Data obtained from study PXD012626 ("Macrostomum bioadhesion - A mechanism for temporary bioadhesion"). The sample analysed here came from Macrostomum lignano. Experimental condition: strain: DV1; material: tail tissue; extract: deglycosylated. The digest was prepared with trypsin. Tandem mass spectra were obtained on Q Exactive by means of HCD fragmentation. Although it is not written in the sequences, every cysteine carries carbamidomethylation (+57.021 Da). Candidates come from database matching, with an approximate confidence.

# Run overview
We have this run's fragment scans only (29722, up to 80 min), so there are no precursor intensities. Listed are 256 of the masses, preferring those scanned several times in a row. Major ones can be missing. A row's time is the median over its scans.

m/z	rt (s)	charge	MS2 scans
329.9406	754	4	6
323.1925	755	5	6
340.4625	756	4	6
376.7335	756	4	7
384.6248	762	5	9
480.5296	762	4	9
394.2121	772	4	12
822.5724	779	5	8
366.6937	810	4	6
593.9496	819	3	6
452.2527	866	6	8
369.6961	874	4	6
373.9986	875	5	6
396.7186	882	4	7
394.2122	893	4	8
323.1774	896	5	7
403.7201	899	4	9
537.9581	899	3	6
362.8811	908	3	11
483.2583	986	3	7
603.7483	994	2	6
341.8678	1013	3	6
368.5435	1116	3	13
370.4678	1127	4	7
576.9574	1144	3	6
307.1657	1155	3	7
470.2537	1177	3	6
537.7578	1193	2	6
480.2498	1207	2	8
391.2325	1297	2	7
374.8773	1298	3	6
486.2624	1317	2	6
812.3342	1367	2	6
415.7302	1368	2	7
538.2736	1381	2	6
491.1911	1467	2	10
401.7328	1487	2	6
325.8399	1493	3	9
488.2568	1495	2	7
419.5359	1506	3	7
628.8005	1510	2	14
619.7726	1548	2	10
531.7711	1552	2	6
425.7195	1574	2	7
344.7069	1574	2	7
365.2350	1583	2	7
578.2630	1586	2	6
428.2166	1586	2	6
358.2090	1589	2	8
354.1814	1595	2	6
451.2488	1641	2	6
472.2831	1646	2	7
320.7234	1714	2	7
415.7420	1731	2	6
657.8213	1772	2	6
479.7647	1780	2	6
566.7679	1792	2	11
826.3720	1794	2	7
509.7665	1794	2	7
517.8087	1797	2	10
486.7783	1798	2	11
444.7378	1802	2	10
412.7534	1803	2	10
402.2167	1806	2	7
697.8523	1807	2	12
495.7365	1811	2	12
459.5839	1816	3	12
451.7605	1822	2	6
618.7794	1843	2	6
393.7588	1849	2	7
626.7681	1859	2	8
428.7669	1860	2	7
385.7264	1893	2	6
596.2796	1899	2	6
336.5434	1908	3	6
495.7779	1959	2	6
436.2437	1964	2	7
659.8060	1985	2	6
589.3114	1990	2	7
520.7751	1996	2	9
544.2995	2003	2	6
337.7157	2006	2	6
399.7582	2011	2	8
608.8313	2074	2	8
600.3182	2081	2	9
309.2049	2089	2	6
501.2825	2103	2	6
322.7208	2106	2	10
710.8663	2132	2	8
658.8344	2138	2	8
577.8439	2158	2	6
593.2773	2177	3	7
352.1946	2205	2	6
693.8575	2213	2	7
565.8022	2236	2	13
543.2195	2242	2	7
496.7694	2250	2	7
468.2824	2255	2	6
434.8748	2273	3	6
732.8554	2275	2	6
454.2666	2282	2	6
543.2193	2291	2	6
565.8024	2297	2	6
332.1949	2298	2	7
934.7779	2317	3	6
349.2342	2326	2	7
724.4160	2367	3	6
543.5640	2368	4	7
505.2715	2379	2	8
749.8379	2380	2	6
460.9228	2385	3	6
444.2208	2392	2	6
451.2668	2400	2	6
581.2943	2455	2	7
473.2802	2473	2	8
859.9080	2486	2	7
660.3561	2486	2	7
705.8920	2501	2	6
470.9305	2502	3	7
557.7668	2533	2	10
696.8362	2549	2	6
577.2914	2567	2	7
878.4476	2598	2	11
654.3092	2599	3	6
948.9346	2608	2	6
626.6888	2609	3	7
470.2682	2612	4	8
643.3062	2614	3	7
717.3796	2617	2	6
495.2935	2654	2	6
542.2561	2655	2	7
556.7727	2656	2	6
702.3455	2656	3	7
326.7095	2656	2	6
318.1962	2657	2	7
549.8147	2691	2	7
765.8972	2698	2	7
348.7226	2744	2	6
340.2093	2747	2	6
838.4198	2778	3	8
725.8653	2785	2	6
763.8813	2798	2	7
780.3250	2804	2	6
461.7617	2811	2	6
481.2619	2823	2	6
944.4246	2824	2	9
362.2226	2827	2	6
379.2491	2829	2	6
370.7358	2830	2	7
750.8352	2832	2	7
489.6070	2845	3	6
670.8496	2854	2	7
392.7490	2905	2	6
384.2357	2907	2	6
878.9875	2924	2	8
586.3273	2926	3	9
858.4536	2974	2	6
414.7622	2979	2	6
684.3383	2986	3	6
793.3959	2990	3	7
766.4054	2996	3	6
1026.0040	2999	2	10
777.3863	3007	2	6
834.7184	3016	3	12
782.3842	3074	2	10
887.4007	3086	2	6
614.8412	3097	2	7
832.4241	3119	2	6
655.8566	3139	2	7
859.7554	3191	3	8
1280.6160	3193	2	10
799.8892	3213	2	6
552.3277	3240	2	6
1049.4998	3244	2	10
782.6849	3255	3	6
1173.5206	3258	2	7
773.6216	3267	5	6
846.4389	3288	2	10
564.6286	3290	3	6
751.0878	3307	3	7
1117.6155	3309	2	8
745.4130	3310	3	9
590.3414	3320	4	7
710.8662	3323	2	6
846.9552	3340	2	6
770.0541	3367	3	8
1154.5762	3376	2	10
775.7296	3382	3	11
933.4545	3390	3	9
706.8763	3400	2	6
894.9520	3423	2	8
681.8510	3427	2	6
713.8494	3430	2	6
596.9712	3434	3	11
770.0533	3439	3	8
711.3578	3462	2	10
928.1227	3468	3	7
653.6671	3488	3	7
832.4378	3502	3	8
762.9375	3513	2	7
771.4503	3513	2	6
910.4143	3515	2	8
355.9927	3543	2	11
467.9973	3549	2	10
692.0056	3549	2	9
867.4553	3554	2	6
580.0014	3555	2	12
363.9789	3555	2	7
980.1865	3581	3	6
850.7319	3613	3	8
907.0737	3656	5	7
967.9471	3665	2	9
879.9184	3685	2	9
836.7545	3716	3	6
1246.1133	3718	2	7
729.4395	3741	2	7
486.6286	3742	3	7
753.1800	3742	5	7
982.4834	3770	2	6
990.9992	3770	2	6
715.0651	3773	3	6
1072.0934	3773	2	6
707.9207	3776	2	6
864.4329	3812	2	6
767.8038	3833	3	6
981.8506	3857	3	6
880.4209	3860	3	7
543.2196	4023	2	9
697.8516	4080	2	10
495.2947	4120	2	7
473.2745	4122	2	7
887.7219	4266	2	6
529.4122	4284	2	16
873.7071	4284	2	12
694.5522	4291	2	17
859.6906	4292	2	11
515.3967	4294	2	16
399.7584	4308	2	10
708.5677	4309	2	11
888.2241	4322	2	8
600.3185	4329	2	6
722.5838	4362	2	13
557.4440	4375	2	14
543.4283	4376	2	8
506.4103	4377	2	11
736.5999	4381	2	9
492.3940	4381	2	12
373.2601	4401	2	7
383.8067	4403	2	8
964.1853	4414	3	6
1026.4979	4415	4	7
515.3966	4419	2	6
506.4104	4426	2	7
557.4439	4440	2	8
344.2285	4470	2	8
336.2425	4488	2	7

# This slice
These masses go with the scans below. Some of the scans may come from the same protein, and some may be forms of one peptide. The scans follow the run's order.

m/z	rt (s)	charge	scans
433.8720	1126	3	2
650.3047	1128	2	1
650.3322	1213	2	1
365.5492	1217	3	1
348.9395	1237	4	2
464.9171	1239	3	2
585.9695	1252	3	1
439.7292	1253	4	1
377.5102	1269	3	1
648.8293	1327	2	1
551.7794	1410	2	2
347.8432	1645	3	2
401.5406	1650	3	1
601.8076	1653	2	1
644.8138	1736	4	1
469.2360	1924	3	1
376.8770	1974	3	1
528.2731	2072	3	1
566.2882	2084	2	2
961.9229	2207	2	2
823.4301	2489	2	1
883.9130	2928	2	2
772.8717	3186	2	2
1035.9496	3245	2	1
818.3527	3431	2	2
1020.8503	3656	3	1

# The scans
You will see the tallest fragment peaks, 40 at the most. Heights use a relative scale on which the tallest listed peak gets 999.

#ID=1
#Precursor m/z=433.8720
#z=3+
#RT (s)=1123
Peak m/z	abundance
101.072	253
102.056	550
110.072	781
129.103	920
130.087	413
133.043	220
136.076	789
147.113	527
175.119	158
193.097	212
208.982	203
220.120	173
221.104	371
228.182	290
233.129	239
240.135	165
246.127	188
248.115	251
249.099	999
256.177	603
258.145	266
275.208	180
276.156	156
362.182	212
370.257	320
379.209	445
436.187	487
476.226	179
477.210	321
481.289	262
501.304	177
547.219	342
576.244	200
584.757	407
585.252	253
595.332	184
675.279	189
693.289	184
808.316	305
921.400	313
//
Suggested sequence: LQHLDEQCEK
Chance of being right: 99%
Source protein: Spectrin beta chain (BOX15_Mlig013263g1, A0A267FG89)
Matched peaks:
- 101.072: imm Q
- 102.056: imm E
- 110.072: imm H
- 129.103: y1-H2O
- 130.087: y1-NH3
- 133.043: imm C(cam)
- 147.113: y1
- 258.145: y2-H2O
- 276.156: y2
- 362.182: b3-NH3
- 379.209: b3
- 436.187: y3
- 547.219: y4-NH3
- 584.757: y9-H2O²⁺
- 585.252: y9-NH3²⁺
- 675.279: y5-H2O
- 693.289: y5
- 808.316: y6
- 921.400: y7

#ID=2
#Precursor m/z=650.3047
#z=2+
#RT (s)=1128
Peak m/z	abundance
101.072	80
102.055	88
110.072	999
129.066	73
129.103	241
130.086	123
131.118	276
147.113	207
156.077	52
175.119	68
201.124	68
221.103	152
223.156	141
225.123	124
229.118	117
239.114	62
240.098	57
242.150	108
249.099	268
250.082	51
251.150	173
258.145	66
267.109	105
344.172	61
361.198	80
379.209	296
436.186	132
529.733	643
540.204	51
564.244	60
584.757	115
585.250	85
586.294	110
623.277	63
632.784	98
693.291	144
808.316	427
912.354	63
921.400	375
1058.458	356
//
The same neutral mass as scan 1, in a different charge state and at about the same time. Shared peaks include scan 1's b3, y1, y3, y5, y6 and y7.
Suggested sequence: LQHLDEQCEK
Chance of being right: 99%
Source protein: Spectrin beta chain (BOX15_Mlig013263g1, A0A267FG89)
Matched peaks:
- 101.072: imm Q
- 102.055: imm E
- 110.072: imm H
- 129.103: y1-H2O
- 130.086: y1-NH3
- 147.113: y1
- 201.124: int. LD-CO
- 223.156: int. HL-CO
- 225.123: b2-NH3
- 229.118: int. LD
- 242.150: b2
- 251.150: int. HL
- 258.145: y2-H2O
- 361.198: b3-H2O
- 379.209: b3
- 436.186: y3
- 529.733: y8²⁺
- 564.244: y4
- 584.757: y9-H2O²⁺
- 585.250: y9-NH3²⁺
- 693.291: y5
- 808.316: y6
- 921.400: y7
- 1058.458: y8

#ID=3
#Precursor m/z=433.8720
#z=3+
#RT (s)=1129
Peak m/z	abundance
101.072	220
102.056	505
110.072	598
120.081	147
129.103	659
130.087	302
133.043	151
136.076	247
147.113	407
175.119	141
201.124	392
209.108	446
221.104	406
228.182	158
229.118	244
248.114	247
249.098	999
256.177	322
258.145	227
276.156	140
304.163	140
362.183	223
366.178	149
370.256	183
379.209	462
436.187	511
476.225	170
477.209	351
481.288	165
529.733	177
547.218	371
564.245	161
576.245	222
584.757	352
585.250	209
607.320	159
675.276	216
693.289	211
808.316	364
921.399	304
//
Same precursor as scan 1 and at about the same time. The peaks in common include that scan's b3, y1, y2, y3, y5, y6 and y7.
Suggested sequence: LQHLDEQCEK
Chance of being right: 99%
Source protein: Spectrin beta chain (BOX15_Mlig013263g1, A0A267FG89)
Matched peaks:
- 101.072: imm Q
- 102.056: imm E
- 110.072: imm H
- 129.103: y1-H2O
- 130.087: y1-NH3
- 133.043: imm C(cam)
- 147.113: y1
- 201.124: int. LD-CO
- 229.118: int. LD
- 258.145: y2-H2O
- 276.156: y2
- 304.163: b5²⁺
- 362.183: b3-NH3
- 366.178: int. HLD
- 379.209: b3
- 436.187: y3
- 529.733: y8²⁺
- 547.218: y4-NH3
- 564.245: y4
- 584.757: y9-H2O²⁺
- 585.250: y9-NH3²⁺
- 607.320: b5
- 675.276: y5-H2O
- 693.289: y5
- 808.316: y6
- 921.399: y7

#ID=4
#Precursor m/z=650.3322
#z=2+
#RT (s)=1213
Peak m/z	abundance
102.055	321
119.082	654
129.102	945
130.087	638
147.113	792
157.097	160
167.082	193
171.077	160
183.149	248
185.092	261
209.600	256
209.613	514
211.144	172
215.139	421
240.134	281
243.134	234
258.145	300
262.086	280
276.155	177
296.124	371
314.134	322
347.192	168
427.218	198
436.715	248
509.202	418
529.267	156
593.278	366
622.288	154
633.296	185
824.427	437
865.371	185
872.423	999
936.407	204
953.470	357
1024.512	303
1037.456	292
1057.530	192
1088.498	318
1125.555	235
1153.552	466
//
Suggested sequence: LENVRPDEAEK
Chance of being right: 99%
Source protein: Spectrin beta chain (BOX15_Mlig013263g1, A0A267FG89)
Matched peaks:
- 102.055: imm E
- 129.102: y1-H2O
- 130.087: y1-NH3
- 147.113: y1
- 215.139: a2
- 243.134: b2
- 258.145: y2-H2O
- 276.155: y2
- 347.192: y3
- 529.267: y9²⁺
- 824.427: b7
- 953.470: b8
- 1024.512: b9
- 1057.530: y9
- 1125.555: a10
- 1153.552: b10
Likely interfering peptide: LPSEPAANSGNNK/2 at m/z 649.82, with b2 211.144, b4 427.218, y6 633.296, y9 872.423, y11 1088.498

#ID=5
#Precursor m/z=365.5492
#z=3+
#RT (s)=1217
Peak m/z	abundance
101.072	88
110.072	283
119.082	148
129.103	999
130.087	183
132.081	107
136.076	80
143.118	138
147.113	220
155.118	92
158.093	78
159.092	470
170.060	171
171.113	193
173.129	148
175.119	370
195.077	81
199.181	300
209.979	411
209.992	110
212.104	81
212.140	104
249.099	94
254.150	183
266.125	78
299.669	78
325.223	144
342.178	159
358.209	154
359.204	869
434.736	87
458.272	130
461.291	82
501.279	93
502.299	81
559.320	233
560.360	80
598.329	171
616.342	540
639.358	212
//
Suggested sequence: LLTQHQNLK
Chance of being right: 99%
Source protein: Spectrin beta chain (BOX15_Mlig013263g1, A0A267FG89)
Matched peaks:
- 101.072: imm Q
- 110.072: imm H
- 129.103: y1-H2O
- 130.087: y1-NH3
- 147.113: y1
- 199.181: a2
- 434.736: y7²⁺
- 502.299: y4
- 639.358: y5

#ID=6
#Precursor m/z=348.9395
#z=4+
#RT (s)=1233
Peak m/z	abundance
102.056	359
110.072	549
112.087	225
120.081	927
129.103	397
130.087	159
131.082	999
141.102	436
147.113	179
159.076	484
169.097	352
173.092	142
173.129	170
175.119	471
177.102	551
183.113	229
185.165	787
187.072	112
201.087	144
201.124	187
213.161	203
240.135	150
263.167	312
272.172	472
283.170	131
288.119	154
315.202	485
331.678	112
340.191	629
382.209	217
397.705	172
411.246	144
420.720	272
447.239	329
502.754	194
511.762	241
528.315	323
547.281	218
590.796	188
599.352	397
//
Suggested sequence: VLSAEVDNHRPR
Chance of being right: 99%
Source protein: Spectrin beta chain (BOX15_Mlig013263g1, A0A267FG89)
Matched peaks:
- 102.056: imm E
- 110.072: imm H
- 112.087: imm R-NH3
- 175.119: y1
- 185.165: a2
- 213.161: b2
- 272.172: y2
- 283.170: y4²⁺
- 288.119: int. SAE
- 331.678: y5-NH3²⁺
- 340.191: y5²⁺
- 397.705: y6²⁺
- 411.246: y3-NH3
- 447.239: y7²⁺
- 502.754: y8-H2O²⁺
- 511.762: y8²⁺
- 547.281: y9²⁺
- 590.796: y10²⁺

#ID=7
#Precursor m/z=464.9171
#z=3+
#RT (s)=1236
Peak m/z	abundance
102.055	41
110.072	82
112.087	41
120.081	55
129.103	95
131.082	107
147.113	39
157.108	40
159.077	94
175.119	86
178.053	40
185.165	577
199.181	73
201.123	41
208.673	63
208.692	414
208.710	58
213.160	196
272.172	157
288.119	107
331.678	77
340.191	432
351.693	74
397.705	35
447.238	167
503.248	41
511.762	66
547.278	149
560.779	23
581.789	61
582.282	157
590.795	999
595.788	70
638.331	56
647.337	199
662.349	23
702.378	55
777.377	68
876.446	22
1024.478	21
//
Same neutral mass as scan 6, at another charge and at about the same time. Recurring here: that scan's y1, y2, y5²⁺, y6²⁺, y7²⁺, y8²⁺, y9²⁺ and y10²⁺.
Suggested sequence: VLSAEVDNHRPR
Chance of being right: 99%
Source protein: Spectrin beta chain (BOX15_Mlig013263g1, A0A267FG89)
Matched peaks:
- 102.055: imm E
- 110.072: imm H
- 112.087: imm R-NH3
- 131.082: int. SA-CO
- 157.108: y1-H2O
- 159.077: int. SA
- 175.119: y1
- 185.165: a2
- 201.123: int. LS
- 213.160: b2
- 272.172: y2
- 288.119: int. SAE
- 331.678: y5-NH3²⁺
- 340.191: y5²⁺
- 397.705: y6²⁺
- 447.238: y7²⁺
- 503.248: y8-NH3²⁺
- 511.762: y8²⁺
- 547.278: y9²⁺
- 581.789: y10-H2O²⁺
- 582.282: y10-NH3²⁺
- 590.795: y10²⁺
- 638.331: y11-H2O²⁺
- 647.337: y11²⁺
- 662.349: y5-NH3
- 777.377: y6-NH3
- 876.446: y7-NH3

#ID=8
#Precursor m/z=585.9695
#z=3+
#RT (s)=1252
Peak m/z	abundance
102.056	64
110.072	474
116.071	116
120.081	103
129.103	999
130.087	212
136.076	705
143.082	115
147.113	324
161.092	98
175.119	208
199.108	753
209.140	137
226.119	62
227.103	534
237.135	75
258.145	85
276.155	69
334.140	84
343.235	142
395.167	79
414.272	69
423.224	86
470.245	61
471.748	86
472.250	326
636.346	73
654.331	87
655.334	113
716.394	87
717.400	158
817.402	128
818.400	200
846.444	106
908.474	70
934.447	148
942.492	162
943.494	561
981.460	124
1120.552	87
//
Suggested sequence: LKEQHPDKEEVFEK
Chance of being right: 90%
Source protein: Spectrin beta chain (BOX15_Mlig013263g1, A0A267FG89)
Matched peaks:
- 102.056: imm E
- 110.072: imm H
- 120.081: imm F
- 129.103: y1-H2O
- 130.087: y1-NH3
- 147.113: y1
- 258.145: y2-H2O
- 276.155: y2
- 343.235: a3
- 395.167: int. EQH
- 423.224: y3
- 636.346: b5
- 908.474: y7
- 1120.552: y9

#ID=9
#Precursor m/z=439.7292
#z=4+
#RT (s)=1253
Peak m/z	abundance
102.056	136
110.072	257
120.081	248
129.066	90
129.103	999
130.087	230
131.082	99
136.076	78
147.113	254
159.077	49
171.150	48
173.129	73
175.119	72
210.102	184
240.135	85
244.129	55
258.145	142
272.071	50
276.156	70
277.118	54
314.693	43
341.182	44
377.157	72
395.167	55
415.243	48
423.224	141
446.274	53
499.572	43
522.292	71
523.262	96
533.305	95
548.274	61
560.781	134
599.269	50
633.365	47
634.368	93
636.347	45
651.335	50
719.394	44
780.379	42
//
Same neutral mass as scan 8, in a different charge state and at about the same time. Recurring here: that scan's b5, y1, y2 and y3.
Suggested sequence: LKEQHPDKEEVFEK
Chance of being right: 99%
Source protein: Spectrin beta chain (BOX15_Mlig013263g1, A0A267FG89)
Matched peaks:
- 102.056: imm E
- 110.072: imm H
- 120.081: imm F
- 129.103: y1-H2O
- 130.087: y1-NH3
- 147.113: y1
- 258.145: y2-H2O
- 276.156: y2
- 341.182: int. PDK
- 377.157: int. EQH-H2O
- 395.167: int. EQH
- 423.224: y3
- 522.292: y4
- 523.262: int. KEQH
- 548.274: y13³⁺
- 560.781: y9²⁺
- 599.269: int. PDKEE
- 636.347: b5
- 651.335: y5
- 780.379: y6

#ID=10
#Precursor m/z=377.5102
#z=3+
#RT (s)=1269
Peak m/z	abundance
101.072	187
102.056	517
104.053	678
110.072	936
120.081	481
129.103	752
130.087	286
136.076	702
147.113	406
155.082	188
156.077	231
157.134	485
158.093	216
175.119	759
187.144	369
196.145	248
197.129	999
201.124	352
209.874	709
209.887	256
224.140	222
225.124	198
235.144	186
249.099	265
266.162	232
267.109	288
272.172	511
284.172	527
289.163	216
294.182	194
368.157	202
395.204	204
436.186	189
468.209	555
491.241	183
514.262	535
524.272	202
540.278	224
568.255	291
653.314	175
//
Suggested sequence: QLEDMTEHK
Chance of being right: 90%
Source protein: Spectrin beta chain (BOX15_Mlig013263g1, A0A267FG89)
Matched peaks:
- 101.072: a1
- 102.056: imm E
- 104.053: imm M
- 110.072: imm H
- 129.103: y1-H2O
- 130.087: y1-NH3
- 147.113: y1
- 224.140: b2-H2O
- 225.124: b2-NH3
- 266.162: y2-H2O
- 284.172: y2
- 368.157: int. TEH
- 395.204: y3-H2O
- 436.186: y7-H2O²⁺
- 468.209: b4-H2O
- 514.262: y4

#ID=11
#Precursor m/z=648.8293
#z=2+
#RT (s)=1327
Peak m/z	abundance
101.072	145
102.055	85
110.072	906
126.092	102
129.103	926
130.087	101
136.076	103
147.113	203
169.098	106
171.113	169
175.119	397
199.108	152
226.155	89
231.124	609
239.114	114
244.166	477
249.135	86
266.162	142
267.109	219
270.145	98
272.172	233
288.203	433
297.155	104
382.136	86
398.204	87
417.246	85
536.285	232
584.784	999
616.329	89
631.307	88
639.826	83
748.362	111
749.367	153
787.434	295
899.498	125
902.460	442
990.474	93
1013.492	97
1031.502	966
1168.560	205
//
Suggested sequence: KHEDLQEEIR
Chance of being right: 99%
Source protein: Spectrin beta chain (BOX15_Mlig013263g1, A0A267FG89)
Matched peaks:
- 101.072: imm Q
- 102.055: imm E
- 110.072: imm H
- 175.119: y1
- 239.114: int. HE-CO
- 249.135: b2-NH3
- 266.162: b2
- 267.109: int. HE
- 288.203: y2
- 382.136: int. HED
- 417.246: y3
- 584.784: y9²⁺
- 639.826: p-H2O²⁺
- 787.434: y6
- 902.460: y7
- 1013.492: y8-H2O
- 1031.502: y8
- 1168.560: y9

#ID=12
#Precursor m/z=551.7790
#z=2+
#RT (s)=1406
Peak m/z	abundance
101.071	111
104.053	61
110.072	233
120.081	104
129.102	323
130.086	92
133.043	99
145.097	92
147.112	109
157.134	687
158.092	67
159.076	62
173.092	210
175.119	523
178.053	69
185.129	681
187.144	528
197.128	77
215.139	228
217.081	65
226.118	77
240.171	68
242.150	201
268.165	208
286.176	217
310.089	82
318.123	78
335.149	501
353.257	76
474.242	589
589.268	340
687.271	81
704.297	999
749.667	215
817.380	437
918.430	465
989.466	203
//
Suggested sequence: LATLDDNGQR
Chance of being right: 99%
Source protein: Spectrin beta chain (BOX15_Mlig013263g1, A0A267FG89)
Matched peaks:
- 101.071: imm Q
- 145.097: int. AT-CO
- 157.134: a2
- 158.092: y1-NH3
- 173.092: int. AT
- 175.119: y1
- 185.129: b2
- 187.144: int. TL-CO
- 197.128: int. TL-H2O
- 215.139: int. TL
- 268.165: b3-H2O
- 286.176: b3
- 474.242: y4
- 589.268: y5
- 687.271: y6-NH3
- 704.297: y6
- 817.380: y7
- 918.430: y8
- 989.466: y9

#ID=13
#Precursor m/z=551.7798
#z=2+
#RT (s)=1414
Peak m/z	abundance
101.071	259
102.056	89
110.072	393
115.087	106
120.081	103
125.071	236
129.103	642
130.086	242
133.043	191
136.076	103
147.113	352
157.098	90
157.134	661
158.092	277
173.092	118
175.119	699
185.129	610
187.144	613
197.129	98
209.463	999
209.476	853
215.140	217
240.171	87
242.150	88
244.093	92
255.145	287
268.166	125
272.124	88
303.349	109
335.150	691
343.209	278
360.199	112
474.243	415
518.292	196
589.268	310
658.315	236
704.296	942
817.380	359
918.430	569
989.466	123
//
The same precursor as scan 12 and at about the same time. The peaks in common include that scan's b2, y1, y4, y5, y6, y7, y8 and y9.
Suggested sequence: LATLDDNGQR
Chance of being right: 99%
Source protein: Spectrin beta chain (BOX15_Mlig013263g1, A0A267FG89)
Matched peaks:
- 101.071: imm Q
- 157.134: a2
- 158.092: y1-NH3
- 175.119: y1
- 185.129: b2
- 268.166: b3-H2O
- 360.199: y3
- 474.243: y4
- 589.268: y5
- 704.296: y6
- 817.380: y7
- 918.430: y8
- 989.466: y9

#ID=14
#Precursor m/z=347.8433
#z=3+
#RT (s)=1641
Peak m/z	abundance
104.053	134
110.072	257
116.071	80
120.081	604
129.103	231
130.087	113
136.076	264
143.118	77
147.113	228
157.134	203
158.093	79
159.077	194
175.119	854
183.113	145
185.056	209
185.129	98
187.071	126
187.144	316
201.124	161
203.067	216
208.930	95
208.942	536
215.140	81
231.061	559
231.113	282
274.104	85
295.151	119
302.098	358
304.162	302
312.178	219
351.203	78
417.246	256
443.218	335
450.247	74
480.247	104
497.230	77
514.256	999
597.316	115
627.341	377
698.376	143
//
Suggested sequence: LDDALAMHR
Chance of being right: 99%
Source protein: Spectrin beta chain (BOX15_Mlig013263g1, A0A267FG89)
Matched peaks:
- 104.053: imm M
- 110.072: imm H
- 158.093: y1-NH3
- 175.119: y1
- 201.124: a2
- 295.151: y2-NH3
- 302.098: int. DDA
- 312.178: y2
- 443.218: y3
- 497.230: y4-NH3
- 514.256: y4
- 627.341: y5
- 698.376: y6

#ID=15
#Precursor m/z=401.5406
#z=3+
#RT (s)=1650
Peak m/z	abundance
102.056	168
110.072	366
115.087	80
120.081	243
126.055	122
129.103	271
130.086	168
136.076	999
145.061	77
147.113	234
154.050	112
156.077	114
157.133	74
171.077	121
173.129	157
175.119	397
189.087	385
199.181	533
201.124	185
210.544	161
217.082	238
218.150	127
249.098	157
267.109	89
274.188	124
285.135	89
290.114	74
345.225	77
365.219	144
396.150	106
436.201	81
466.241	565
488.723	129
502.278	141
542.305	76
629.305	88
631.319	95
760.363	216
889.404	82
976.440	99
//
Suggested sequence: LLSEEEHFAK
Chance of being right: 99%
Source protein: Spectrin beta chain (BOX15_Mlig013263g1, A0A267FG89)
Matched peaks:
- 102.056: imm E
- 110.072: imm H
- 120.081: imm F
- 129.103: y1-H2O
- 130.086: y1-NH3
- 147.113: y1
- 199.181: a2
- 201.124: y2-NH3
- 218.150: y2
- 365.219: y3
- 396.150: int. EEH
- 436.201: y7-H2O²⁺
- 488.723: y8²⁺
- 502.278: y4
- 631.319: y5
- 760.363: y6
- 889.404: y7
- 976.440: y8

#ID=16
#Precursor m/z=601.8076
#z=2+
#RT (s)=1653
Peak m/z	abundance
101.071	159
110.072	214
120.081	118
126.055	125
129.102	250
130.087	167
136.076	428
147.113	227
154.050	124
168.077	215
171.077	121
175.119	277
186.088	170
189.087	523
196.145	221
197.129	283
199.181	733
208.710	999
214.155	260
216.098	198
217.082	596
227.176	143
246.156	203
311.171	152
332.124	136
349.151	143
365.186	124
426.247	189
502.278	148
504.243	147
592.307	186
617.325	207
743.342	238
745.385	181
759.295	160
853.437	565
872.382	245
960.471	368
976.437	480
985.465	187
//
Same neutral mass as scan 15, at another charge and at about the same time. The peaks in common include scan 15's y1, y4 and y8.
Suggested sequence: LLSEEEHFAK
Chance of being right: 90%
Source protein: Spectrin beta chain (BOX15_Mlig013263g1, A0A267FG89)
Matched peaks:
- 110.072: imm H
- 120.081: imm F
- 129.102: y1-H2O
- 130.087: y1-NH3
- 147.113: y1
- 199.181: a2
- 227.176: b2
- 502.278: y4
- 743.342: y6-NH3
- 872.382: y7-NH3
- 976.437: y8
- 985.465: b8

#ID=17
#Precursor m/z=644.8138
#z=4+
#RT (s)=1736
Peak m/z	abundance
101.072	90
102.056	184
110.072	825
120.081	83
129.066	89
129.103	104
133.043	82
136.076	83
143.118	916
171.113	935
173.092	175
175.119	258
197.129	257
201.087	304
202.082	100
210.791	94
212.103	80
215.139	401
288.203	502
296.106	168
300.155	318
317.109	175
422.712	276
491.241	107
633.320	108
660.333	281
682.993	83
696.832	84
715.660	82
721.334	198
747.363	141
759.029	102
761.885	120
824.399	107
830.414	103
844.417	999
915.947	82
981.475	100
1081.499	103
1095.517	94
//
Suggested sequence: VAEIDDTGNHLQSVNHPNSEEIR with an M+2 precursor
Chance of being right: 99%
Source protein: Spectrin beta chain (BOX15_Mlig013263g1, A0A267FG89)
Matched peaks:
- 101.072: imm Q
- 102.056: imm E
- 110.072: imm H
- 143.118: a2
- 171.113: b2
- 173.092: int. AE-CO
- 175.119: y1
- 201.087: int. AE
- 202.082: int. NS
- 212.103: int. PN
- 288.203: y2
- 300.155: b3
- 422.712: y7²⁺
- 491.241: y8²⁺
- 633.320: y5
- 682.993: y18³⁺
- 696.832: y12-NH3²⁺
- 721.334: y19³⁺
- 747.363: y6
- 759.029: y20³⁺
- 761.885: y13²⁺
- 830.414: y14²⁺
- 844.417: y7
- 915.947: y16²⁺
- 981.475: y8
- 1081.499: y19²⁺
- 1095.517: y9

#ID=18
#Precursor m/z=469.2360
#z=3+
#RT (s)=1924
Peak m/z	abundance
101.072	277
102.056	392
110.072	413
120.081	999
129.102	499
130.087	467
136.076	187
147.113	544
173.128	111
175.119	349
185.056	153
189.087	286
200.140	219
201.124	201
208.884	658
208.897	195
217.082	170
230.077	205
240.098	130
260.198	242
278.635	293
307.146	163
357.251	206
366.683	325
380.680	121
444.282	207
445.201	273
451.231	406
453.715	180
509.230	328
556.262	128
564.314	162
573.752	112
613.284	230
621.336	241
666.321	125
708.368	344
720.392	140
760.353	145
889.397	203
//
Suggested sequence: HRFDGFEQELK
Chance of being right: 99%
Source protein: Spectrin beta chain (BOX15_Mlig013263g1, A0A267FG89)
Matched peaks:
- 101.072: imm Q
- 102.056: imm E
- 110.072: imm H
- 120.081: imm F
- 129.102: y1-H2O
- 130.087: y1-NH3
- 147.113: y1
- 260.198: y2
- 278.635: b4²⁺
- 307.146: b5²⁺
- 380.680: b6²⁺
- 445.201: b7²⁺
- 509.230: b8²⁺
- 556.262: b4
- 573.752: b9²⁺
- 613.284: b5
- 760.353: b6
- 889.397: b7

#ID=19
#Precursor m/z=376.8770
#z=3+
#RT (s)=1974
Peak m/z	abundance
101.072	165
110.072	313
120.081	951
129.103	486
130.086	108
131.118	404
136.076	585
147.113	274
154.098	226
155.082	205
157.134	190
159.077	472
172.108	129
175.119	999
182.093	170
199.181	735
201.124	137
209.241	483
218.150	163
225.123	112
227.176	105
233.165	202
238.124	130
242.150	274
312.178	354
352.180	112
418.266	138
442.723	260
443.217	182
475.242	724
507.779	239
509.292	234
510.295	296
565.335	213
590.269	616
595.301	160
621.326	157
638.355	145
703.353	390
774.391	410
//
Suggested sequence: LLQALDYHR
Chance of being right: 99%
Source protein: Spectrin beta chain (BOX15_Mlig013263g1, A0A267FG89)
Matched peaks:
- 101.072: imm Q
- 110.072: imm H
- 136.076: imm Y
- 175.119: y1
- 199.181: a2
- 227.176: b2
- 238.124: y3²⁺
- 242.150: int. LQ
- 312.178: y2
- 352.180: y5²⁺
- 442.723: y7-H2O²⁺
- 443.217: y7-NH3²⁺
- 475.242: y3
- 590.269: y4
- 703.353: y5
- 774.391: y6

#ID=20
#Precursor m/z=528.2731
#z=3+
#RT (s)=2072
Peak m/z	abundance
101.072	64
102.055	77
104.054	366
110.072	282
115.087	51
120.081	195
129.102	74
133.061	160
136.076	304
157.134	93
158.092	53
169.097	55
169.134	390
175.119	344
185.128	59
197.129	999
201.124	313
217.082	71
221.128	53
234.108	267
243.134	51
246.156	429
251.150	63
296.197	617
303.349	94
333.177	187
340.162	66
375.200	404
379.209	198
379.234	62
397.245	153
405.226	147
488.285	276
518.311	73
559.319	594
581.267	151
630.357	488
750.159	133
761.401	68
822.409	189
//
Suggested sequence: LQHLNTDMAAIEAR
Chance of being right: 99%
Source protein: Spectrin beta chain (BOX15_Mlig013263g1, A0A267FG89)
Matched peaks:
- 101.072: imm Q
- 102.055: imm E
- 104.054: imm M
- 110.072: imm H
- 157.134: int. AI-CO
- 158.092: y1-NH3
- 175.119: y1
- 185.128: int. AI
- 217.082: int. TD
- 243.134: int. IE
- 246.156: y2
- 251.150: int. HL
- 375.200: y3
- 379.209: b3
- 488.285: y4
- 559.319: y5
- 630.357: y6
- 761.401: y7
- 822.409: b7

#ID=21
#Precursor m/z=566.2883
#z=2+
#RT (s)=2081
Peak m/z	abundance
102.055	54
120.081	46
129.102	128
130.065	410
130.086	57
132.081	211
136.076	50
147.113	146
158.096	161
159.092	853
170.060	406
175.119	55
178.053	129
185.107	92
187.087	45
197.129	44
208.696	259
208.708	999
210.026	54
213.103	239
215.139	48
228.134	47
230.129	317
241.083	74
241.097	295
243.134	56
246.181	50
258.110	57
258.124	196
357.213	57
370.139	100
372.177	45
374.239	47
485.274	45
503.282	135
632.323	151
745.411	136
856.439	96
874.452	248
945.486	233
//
Suggested sequence: WAELEEQVK
Chance of being right: 99%
Source protein: Spectrin beta chain (BOX15_Mlig013263g1, A0A267FG89)
Matched peaks:
- 102.055: imm E
- 129.102: y1-H2O
- 130.086: y1-NH3
- 147.113: y1
- 159.092: imm W
- 215.139: int. EL-CO
- 228.134: int. QV
- 230.129: a2
- 243.134: int. EL
- 246.181: y2
- 258.110: int. EQ
- 258.124: b2
- 357.213: y3-NH3
- 372.177: int. ELE
- 374.239: y3
- 485.274: y4-H2O
- 503.282: y4
- 632.323: y5
- 745.411: y6
- 856.439: y7-H2O
- 874.452: y7
- 945.486: y8

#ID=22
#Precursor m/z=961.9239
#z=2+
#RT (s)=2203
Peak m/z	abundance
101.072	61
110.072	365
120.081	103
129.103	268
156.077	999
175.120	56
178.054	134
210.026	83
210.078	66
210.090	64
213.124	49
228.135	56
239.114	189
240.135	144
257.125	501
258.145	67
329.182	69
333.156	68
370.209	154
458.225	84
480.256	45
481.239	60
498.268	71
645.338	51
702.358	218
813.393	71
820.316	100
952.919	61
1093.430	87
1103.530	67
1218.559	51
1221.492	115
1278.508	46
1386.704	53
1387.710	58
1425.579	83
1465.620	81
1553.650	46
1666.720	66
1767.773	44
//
Suggested sequence: INNAYDYNTYNIECR
Chance of being right: 60%
Source protein: Spectrin beta chain (BOX15_Mlig013263g1, A0A267FG89), if the peptide is right
Matched peaks:
- 175.120: y1
- 228.135: b2
- 952.919: p-H2O²⁺

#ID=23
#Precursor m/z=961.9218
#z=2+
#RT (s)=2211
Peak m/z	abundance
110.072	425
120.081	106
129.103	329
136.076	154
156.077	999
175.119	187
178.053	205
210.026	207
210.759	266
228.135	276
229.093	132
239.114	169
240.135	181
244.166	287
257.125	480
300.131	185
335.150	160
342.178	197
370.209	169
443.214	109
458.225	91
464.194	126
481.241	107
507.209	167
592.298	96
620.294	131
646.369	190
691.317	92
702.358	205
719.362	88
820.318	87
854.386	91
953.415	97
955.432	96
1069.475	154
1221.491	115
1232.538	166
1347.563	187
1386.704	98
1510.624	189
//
Suggested sequence: INNAYDYNTYNIECR
Chance of being right: 99%
Source protein: Spectrin beta chain (BOX15_Mlig013263g1, A0A267FG89)
Matched peaks:
- 136.076: imm Y
- 175.119: y1
- 228.135: b2
- 300.131: int. NNA
- 335.150: y2
- 342.178: b3
- 464.194: y3
- 854.386: y6
- 953.415: p-NH3²⁺
- 955.432: y7
- 1069.475: b9
- 1232.538: b10
- 1347.563: y10
- 1510.624: y11

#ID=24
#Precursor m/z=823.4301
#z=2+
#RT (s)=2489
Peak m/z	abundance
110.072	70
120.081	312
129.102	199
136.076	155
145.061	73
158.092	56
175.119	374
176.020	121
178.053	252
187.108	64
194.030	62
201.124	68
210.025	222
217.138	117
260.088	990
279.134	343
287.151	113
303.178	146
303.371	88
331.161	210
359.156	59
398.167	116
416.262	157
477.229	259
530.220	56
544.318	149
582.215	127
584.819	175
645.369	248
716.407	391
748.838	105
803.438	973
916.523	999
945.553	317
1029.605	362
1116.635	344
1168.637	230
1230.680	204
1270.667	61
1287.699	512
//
Suggested sequence: SGDVGNSLLSATQLQR
Chance of being right: 99%
Source protein: Spectrin beta chain (BOX15_Mlig013263g1, A0A267FG89)
Matched peaks:
- 145.061: b2
- 158.092: y1-NH3
- 175.119: y1
- 201.124: int. SL
- 260.088: b3
- 303.178: y2
- 331.161: a4
- 359.156: b4
- 398.167: b5-H2O
- 416.262: y3
- 530.220: b6
- 544.318: y4
- 645.369: y5
- 716.407: y6
- 803.438: y7
- 916.523: y8
- 1029.605: y9
- 1116.635: y10
- 1230.680: y11
- 1270.667: y12-NH3
- 1287.699: y12

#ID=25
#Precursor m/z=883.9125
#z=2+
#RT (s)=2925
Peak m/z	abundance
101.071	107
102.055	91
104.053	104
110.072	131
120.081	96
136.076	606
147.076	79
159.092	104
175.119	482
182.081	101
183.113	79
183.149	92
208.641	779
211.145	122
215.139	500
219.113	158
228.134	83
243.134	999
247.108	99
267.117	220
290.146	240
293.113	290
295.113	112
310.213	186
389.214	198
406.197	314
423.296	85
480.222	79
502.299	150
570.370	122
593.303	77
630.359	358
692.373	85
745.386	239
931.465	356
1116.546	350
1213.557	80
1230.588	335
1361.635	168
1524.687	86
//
Suggested sequence: IEYMNGQWDQLVDR
Chance of being right: 99%
Source protein: Spectrin beta chain (BOX15_Mlig013263g1, A0A267FG89)
Matched peaks:
- 101.071: imm Q
- 102.055: imm E
- 104.053: imm M
- 136.076: imm Y
- 159.092: imm W
- 175.119: y1
- 215.139: a2
- 243.134: b2
- 267.117: int. YM-CO
- 290.146: y2
- 293.113: int. EY
- 295.113: int. YM
- 389.214: y3
- 406.197: b3
- 502.299: y4
- 630.359: y5
- 745.386: y6
- 931.465: y7
- 1116.546: y9
- 1213.557: y10-NH3
- 1230.588: y10
- 1361.635: y11
- 1524.687: y12

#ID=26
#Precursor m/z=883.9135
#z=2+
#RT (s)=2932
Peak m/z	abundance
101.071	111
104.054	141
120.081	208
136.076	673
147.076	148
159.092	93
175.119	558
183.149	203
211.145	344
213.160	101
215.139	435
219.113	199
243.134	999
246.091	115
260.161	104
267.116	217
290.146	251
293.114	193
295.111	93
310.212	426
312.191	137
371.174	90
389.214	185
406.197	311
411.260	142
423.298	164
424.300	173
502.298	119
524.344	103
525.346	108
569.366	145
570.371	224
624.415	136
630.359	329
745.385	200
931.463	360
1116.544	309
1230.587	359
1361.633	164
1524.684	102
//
The same precursor as scan 25 and at about the same time. Recurring here: that scan's y4, y5, y6, y7, y9, y10, y11 and y12.
Suggested sequence: IEYMNGQWDQLVDR
Chance of being right: 99%
Source protein: Spectrin beta chain (BOX15_Mlig013263g1, A0A267FG89)
Matched peaks:
- 101.071: imm Q
- 104.054: imm M
- 136.076: imm Y
- 159.092: imm W
- 175.119: y1
- 213.160: int. LV
- 215.139: a2
- 243.134: b2
- 246.091: int. MN
- 267.116: int. YM-CO
- 290.146: y2
- 293.114: int. EY
- 295.111: int. YM
- 389.214: y3
- 406.197: b3
- 502.298: y4
- 630.359: y5
- 745.385: y6
- 931.463: y7
- 1116.544: y9
- 1230.587: y10
- 1361.633: y11
- 1524.684: y12

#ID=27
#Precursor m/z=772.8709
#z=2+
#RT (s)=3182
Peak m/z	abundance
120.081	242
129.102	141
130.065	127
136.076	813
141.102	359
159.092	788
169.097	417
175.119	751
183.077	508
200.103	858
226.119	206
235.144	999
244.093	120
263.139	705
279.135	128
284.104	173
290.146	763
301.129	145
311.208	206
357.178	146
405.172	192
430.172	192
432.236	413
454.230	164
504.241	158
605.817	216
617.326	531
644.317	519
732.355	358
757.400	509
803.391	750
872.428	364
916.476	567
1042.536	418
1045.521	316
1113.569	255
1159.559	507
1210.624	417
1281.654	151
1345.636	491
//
Suggested sequence: AQWNELADLVDDR
Chance of being right: 99%
Source protein: Spectrin beta chain (BOX15_Mlig013263g1, A0A267FG89)
Matched peaks:
- 159.092: imm W
- 175.119: y1
- 183.077: b2-NH3
- 200.103: b2
- 244.093: int. NE
- 290.146: y2
- 301.129: int. WN
- 357.178: int. NEL
- 405.172: y3
- 430.172: int. WNE
- 504.241: y4
- 617.326: y5
- 732.355: y6
- 803.391: y7
- 916.476: y8
- 1045.521: y9
- 1159.559: y10
- 1345.636: y11

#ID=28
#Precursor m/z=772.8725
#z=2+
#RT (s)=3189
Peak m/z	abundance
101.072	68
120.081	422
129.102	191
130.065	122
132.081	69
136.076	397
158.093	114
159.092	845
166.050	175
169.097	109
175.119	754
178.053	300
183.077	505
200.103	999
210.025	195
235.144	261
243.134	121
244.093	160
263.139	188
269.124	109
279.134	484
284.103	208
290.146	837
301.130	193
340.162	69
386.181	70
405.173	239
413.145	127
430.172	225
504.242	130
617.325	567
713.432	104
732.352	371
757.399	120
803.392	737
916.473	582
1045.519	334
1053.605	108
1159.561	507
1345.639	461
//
Same precursor as scan 27 and at about the same time. Shared peaks include scan 27's y4, y5, y6, y7, y8, y9, y10 and y11.
Suggested sequence: AQWNELADLVDDR
Chance of being right: 99%
Source protein: Spectrin beta chain (BOX15_Mlig013263g1, A0A267FG89)
Matched peaks:
- 101.072: imm Q
- 158.093: y1-NH3
- 159.092: imm W
- 175.119: y1
- 183.077: b2-NH3
- 200.103: b2
- 243.134: int. EL
- 244.093: int. NE
- 290.146: y2
- 301.130: int. WN
- 386.181: b3
- 405.173: y3
- 430.172: int. WNE
- 504.242: y4
- 617.325: y5
- 732.352: y6
- 803.392: y7
- 916.473: y8
- 1045.519: y9
- 1159.561: y10
- 1345.639: y11

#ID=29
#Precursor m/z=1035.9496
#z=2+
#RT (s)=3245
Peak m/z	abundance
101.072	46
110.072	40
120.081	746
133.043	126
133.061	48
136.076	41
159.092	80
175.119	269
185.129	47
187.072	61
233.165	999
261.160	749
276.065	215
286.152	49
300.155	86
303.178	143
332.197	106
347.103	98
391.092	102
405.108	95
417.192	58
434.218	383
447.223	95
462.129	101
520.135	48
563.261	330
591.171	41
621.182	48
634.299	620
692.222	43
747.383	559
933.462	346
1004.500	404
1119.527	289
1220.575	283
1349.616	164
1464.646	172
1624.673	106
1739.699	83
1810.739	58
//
Suggested sequence: FLADCDETDAWLAEMQR
Chance of being right: 99%
Source protein: Spectrin beta chain (BOX15_Mlig013263g1, A0A267FG89)
Matched peaks:
- 101.072: imm Q
- 120.081: imm F
- 133.043: imm C(cam)
- 159.092: imm W
- 175.119: y1
- 185.129: int. LA
- 187.072: int. AD
- 233.165: a2
- 261.160: b2
- 276.065: int. DC
- 286.152: y2-NH3
- 300.155: int. LAD
- 303.178: y2
- 332.197: b3
- 347.103: int. ADC
- 391.092: int. DCD
- 405.108: int. CDE
- 417.192: y3-NH3
- 434.218: y3
- 447.223: b4
- 462.129: int. ADCD
- 520.135: int. DCDE
- 563.261: y4
- 634.299: y5
- 747.383: y6
- 933.462: y7
- 1004.500: y8
- 1119.527: y9
- 1220.575: y10
- 1349.616: y11
- 1464.646: y12
- 1624.673: y13
- 1739.699: y14
- 1810.739: y15

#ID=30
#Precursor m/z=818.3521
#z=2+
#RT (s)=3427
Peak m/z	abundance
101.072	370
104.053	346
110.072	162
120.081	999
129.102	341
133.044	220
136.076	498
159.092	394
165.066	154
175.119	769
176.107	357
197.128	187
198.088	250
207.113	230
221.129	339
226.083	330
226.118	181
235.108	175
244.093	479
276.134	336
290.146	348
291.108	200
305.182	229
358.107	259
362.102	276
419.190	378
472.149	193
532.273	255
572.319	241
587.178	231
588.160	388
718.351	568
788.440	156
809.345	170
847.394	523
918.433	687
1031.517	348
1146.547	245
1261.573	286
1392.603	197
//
Suggested sequence: QDMDDLAEWIEDR
Chance of being right: 99%
Source protein: Spectrin beta chain (BOX15_Mlig013263g1, A0A267FG89)
Matched peaks:
- 101.072: a1
- 104.053: imm M
- 159.092: imm W
- 175.119: y1
- 226.083: b2-H2O
- 244.093: b2
- 290.146: y2
- 358.107: b3-NH3
- 362.102: int. DMD
- 419.190: y3
- 472.149: b4-H2O
- 532.273: y4
- 587.178: b5-H2O
- 588.160: b5-NH3
- 718.351: y5
- 809.345: p-H2O²⁺
- 847.394: y6
- 918.433: y7
- 1031.517: y8
- 1146.547: y9
- 1261.573: y10
- 1392.603: y11

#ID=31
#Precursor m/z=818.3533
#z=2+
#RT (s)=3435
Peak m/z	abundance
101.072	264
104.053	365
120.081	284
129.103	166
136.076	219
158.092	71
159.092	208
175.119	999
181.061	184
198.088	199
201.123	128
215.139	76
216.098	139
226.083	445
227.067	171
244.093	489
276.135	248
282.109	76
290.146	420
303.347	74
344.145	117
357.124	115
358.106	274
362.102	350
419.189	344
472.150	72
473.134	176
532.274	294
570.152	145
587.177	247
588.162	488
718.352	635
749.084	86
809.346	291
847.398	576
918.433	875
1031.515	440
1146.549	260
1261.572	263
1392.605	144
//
Same precursor as scan 30 and at about the same time. Recurring here: that scan's y4, y5, y6, y7, y8, y9, y10 and y11.
Suggested sequence: QDMDDLAEWIEDR
Chance of being right: 99%
Source protein: Spectrin beta chain (BOX15_Mlig013263g1, A0A267FG89)
Matched peaks:
- 101.072: a1
- 104.053: imm M
- 158.092: y1-NH3
- 159.092: imm W
- 175.119: y1
- 216.098: a2
- 226.083: b2-H2O
- 227.067: b2-NH3
- 244.093: b2
- 290.146: y2
- 344.145: int. DDL
- 357.124: b3-H2O
- 358.106: b3-NH3
- 362.102: int. DMD
- 419.189: y3
- 472.150: b4-H2O
- 473.134: b4-NH3
- 532.274: y4
- 587.177: b5-H2O
- 588.162: b5-NH3
- 718.352: y5
- 809.346: p-H2O²⁺
- 847.398: y6
- 918.433: y7
- 1031.515: y8
- 1146.549: y9
- 1261.572: y10
- 1392.605: y11

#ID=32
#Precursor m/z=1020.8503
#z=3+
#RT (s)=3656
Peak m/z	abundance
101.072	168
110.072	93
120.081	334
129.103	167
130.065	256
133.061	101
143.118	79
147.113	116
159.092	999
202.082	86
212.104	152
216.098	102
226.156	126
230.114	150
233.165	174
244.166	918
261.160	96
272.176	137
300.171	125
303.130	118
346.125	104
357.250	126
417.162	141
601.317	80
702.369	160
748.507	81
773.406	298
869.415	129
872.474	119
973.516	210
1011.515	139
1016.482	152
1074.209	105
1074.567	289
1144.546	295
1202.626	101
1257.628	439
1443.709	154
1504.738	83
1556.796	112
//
Suggested sequence: FLQDLDHFQIWLSNTQTTVATEDIPK
Chance of being right: 99%
Source protein: Spectrin beta chain (BOX15_Mlig013263g1, A0A267FG89)
Matched peaks:
- 101.072: imm Q
- 110.072: imm H
- 120.081: imm F
- 129.103: y1-H2O
- 147.113: y1
- 159.092: imm W
- 202.082: int. SN
- 212.104: int. TQ-H2O
- 216.098: int. NT
- 226.156: y2-H2O
- 230.114: int. TQ
- 233.165: a2
- 244.166: y2
- 261.160: b2
- 272.176: int. IW-CO
- 300.171: int. IW
- 303.130: int. SNT
- 346.125: int. TED
- 357.250: y3
- 417.162: int. ATED
- 601.317: y5
- 702.369: y6
- 773.406: y7
- 869.415: b7
- 872.474: y8
- 973.516: y9
- 1016.482: b8
- 1074.567: y10
- 1144.546: b9
- 1202.626: y11
- 1257.628: b10
- 1443.709: b11
- 1504.738: y14
- 1556.796: b12

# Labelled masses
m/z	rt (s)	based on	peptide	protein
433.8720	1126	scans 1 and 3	LQHLDEQCEK	Spectrin beta chain (A0A267FG89)
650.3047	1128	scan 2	LQHLDEQCEK	Spectrin beta chain (A0A267FG89)
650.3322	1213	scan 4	LENVRPDEAEK	Spectrin beta chain (A0A267FG89)
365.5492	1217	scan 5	LLTQHQNLK	Spectrin beta chain (A0A267FG89)
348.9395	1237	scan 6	VLSAEVDNHRPR	Spectrin beta chain (A0A267FG89)
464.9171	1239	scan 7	VLSAEVDNHRPR	Spectrin beta chain (A0A267FG89)
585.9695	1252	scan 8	LKEQHPDKEEVFEK	Spectrin beta chain (A0A267FG89)
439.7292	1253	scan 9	LKEQHPDKEEVFEK	Spectrin beta chain (A0A267FG89)
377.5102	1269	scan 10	QLEDMTEHK	Spectrin beta chain (A0A267FG89)
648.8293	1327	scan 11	KHEDLQEEIR	Spectrin beta chain (A0A267FG89)
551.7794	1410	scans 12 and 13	LATLDDNGQR	Spectrin beta chain (A0A267FG89)
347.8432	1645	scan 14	LDDALAMHR	Spectrin beta chain (A0A267FG89)
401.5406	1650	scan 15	LLSEEEHFAK	Spectrin beta chain (A0A267FG89)
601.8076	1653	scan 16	LLSEEEHFAK	Spectrin beta chain (A0A267FG89)
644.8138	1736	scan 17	VAEIDDTGNHLQSVNHPNSEEIR with an M+2 precursor	Spectrin beta chain (A0A267FG89)
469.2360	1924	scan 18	HRFDGFEQELK	Spectrin beta chain (A0A267FG89)
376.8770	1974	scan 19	LLQALDYHR	Spectrin beta chain (A0A267FG89)
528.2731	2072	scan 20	LQHLNTDMAAIEAR	Spectrin beta chain (A0A267FG89)
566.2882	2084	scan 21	WAELEEQVK	Spectrin beta chain (A0A267FG89)
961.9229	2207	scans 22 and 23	INNAYDYNTYNIECR	Spectrin beta chain (A0A267FG89)
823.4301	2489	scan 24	SGDVGNSLLSATQLQR	Spectrin beta chain (A0A267FG89)
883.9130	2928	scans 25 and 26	IEYMNGQWDQLVDR	Spectrin beta chain (A0A267FG89)
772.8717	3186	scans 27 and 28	AQWNELADLVDDR	Spectrin beta chain (A0A267FG89)
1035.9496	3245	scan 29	FLADCDETDAWLAEMQR	Spectrin beta chain (A0A267FG89)
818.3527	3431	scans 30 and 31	QDMDDLAEWIEDR	Spectrin beta chain (A0A267FG89)
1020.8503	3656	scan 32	FLQDLDHFQIWLSNTQTTVATEDIPK	Spectrin beta chain (A0A267FG89)

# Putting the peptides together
- Scans 1, 2, 3, 4, 5, 6, 7, 8, 9, 10, 11, 12, 13, 14, 15, 16, 17, 18, 19, 20, 21, 23, 24, 25, 26, 27, 28, 29, 30, 31 and 32: 22 peptides of Spectrin beta chain (BOX15_Mlig013263g1, A0A267FG89). These scans cover residues 723-736, 744-769, 789-798, 849-857, 893-903, 909-931, 939-951, 955-969, 1002-1036, 1071-1096, 1104-1112, 1229-1248, 1287-1299, 1367-1375, 1441-1449, 1452-1465, 1517-1532 and 1536-1547 of its 2334 residues. Scan 22 may belong here too.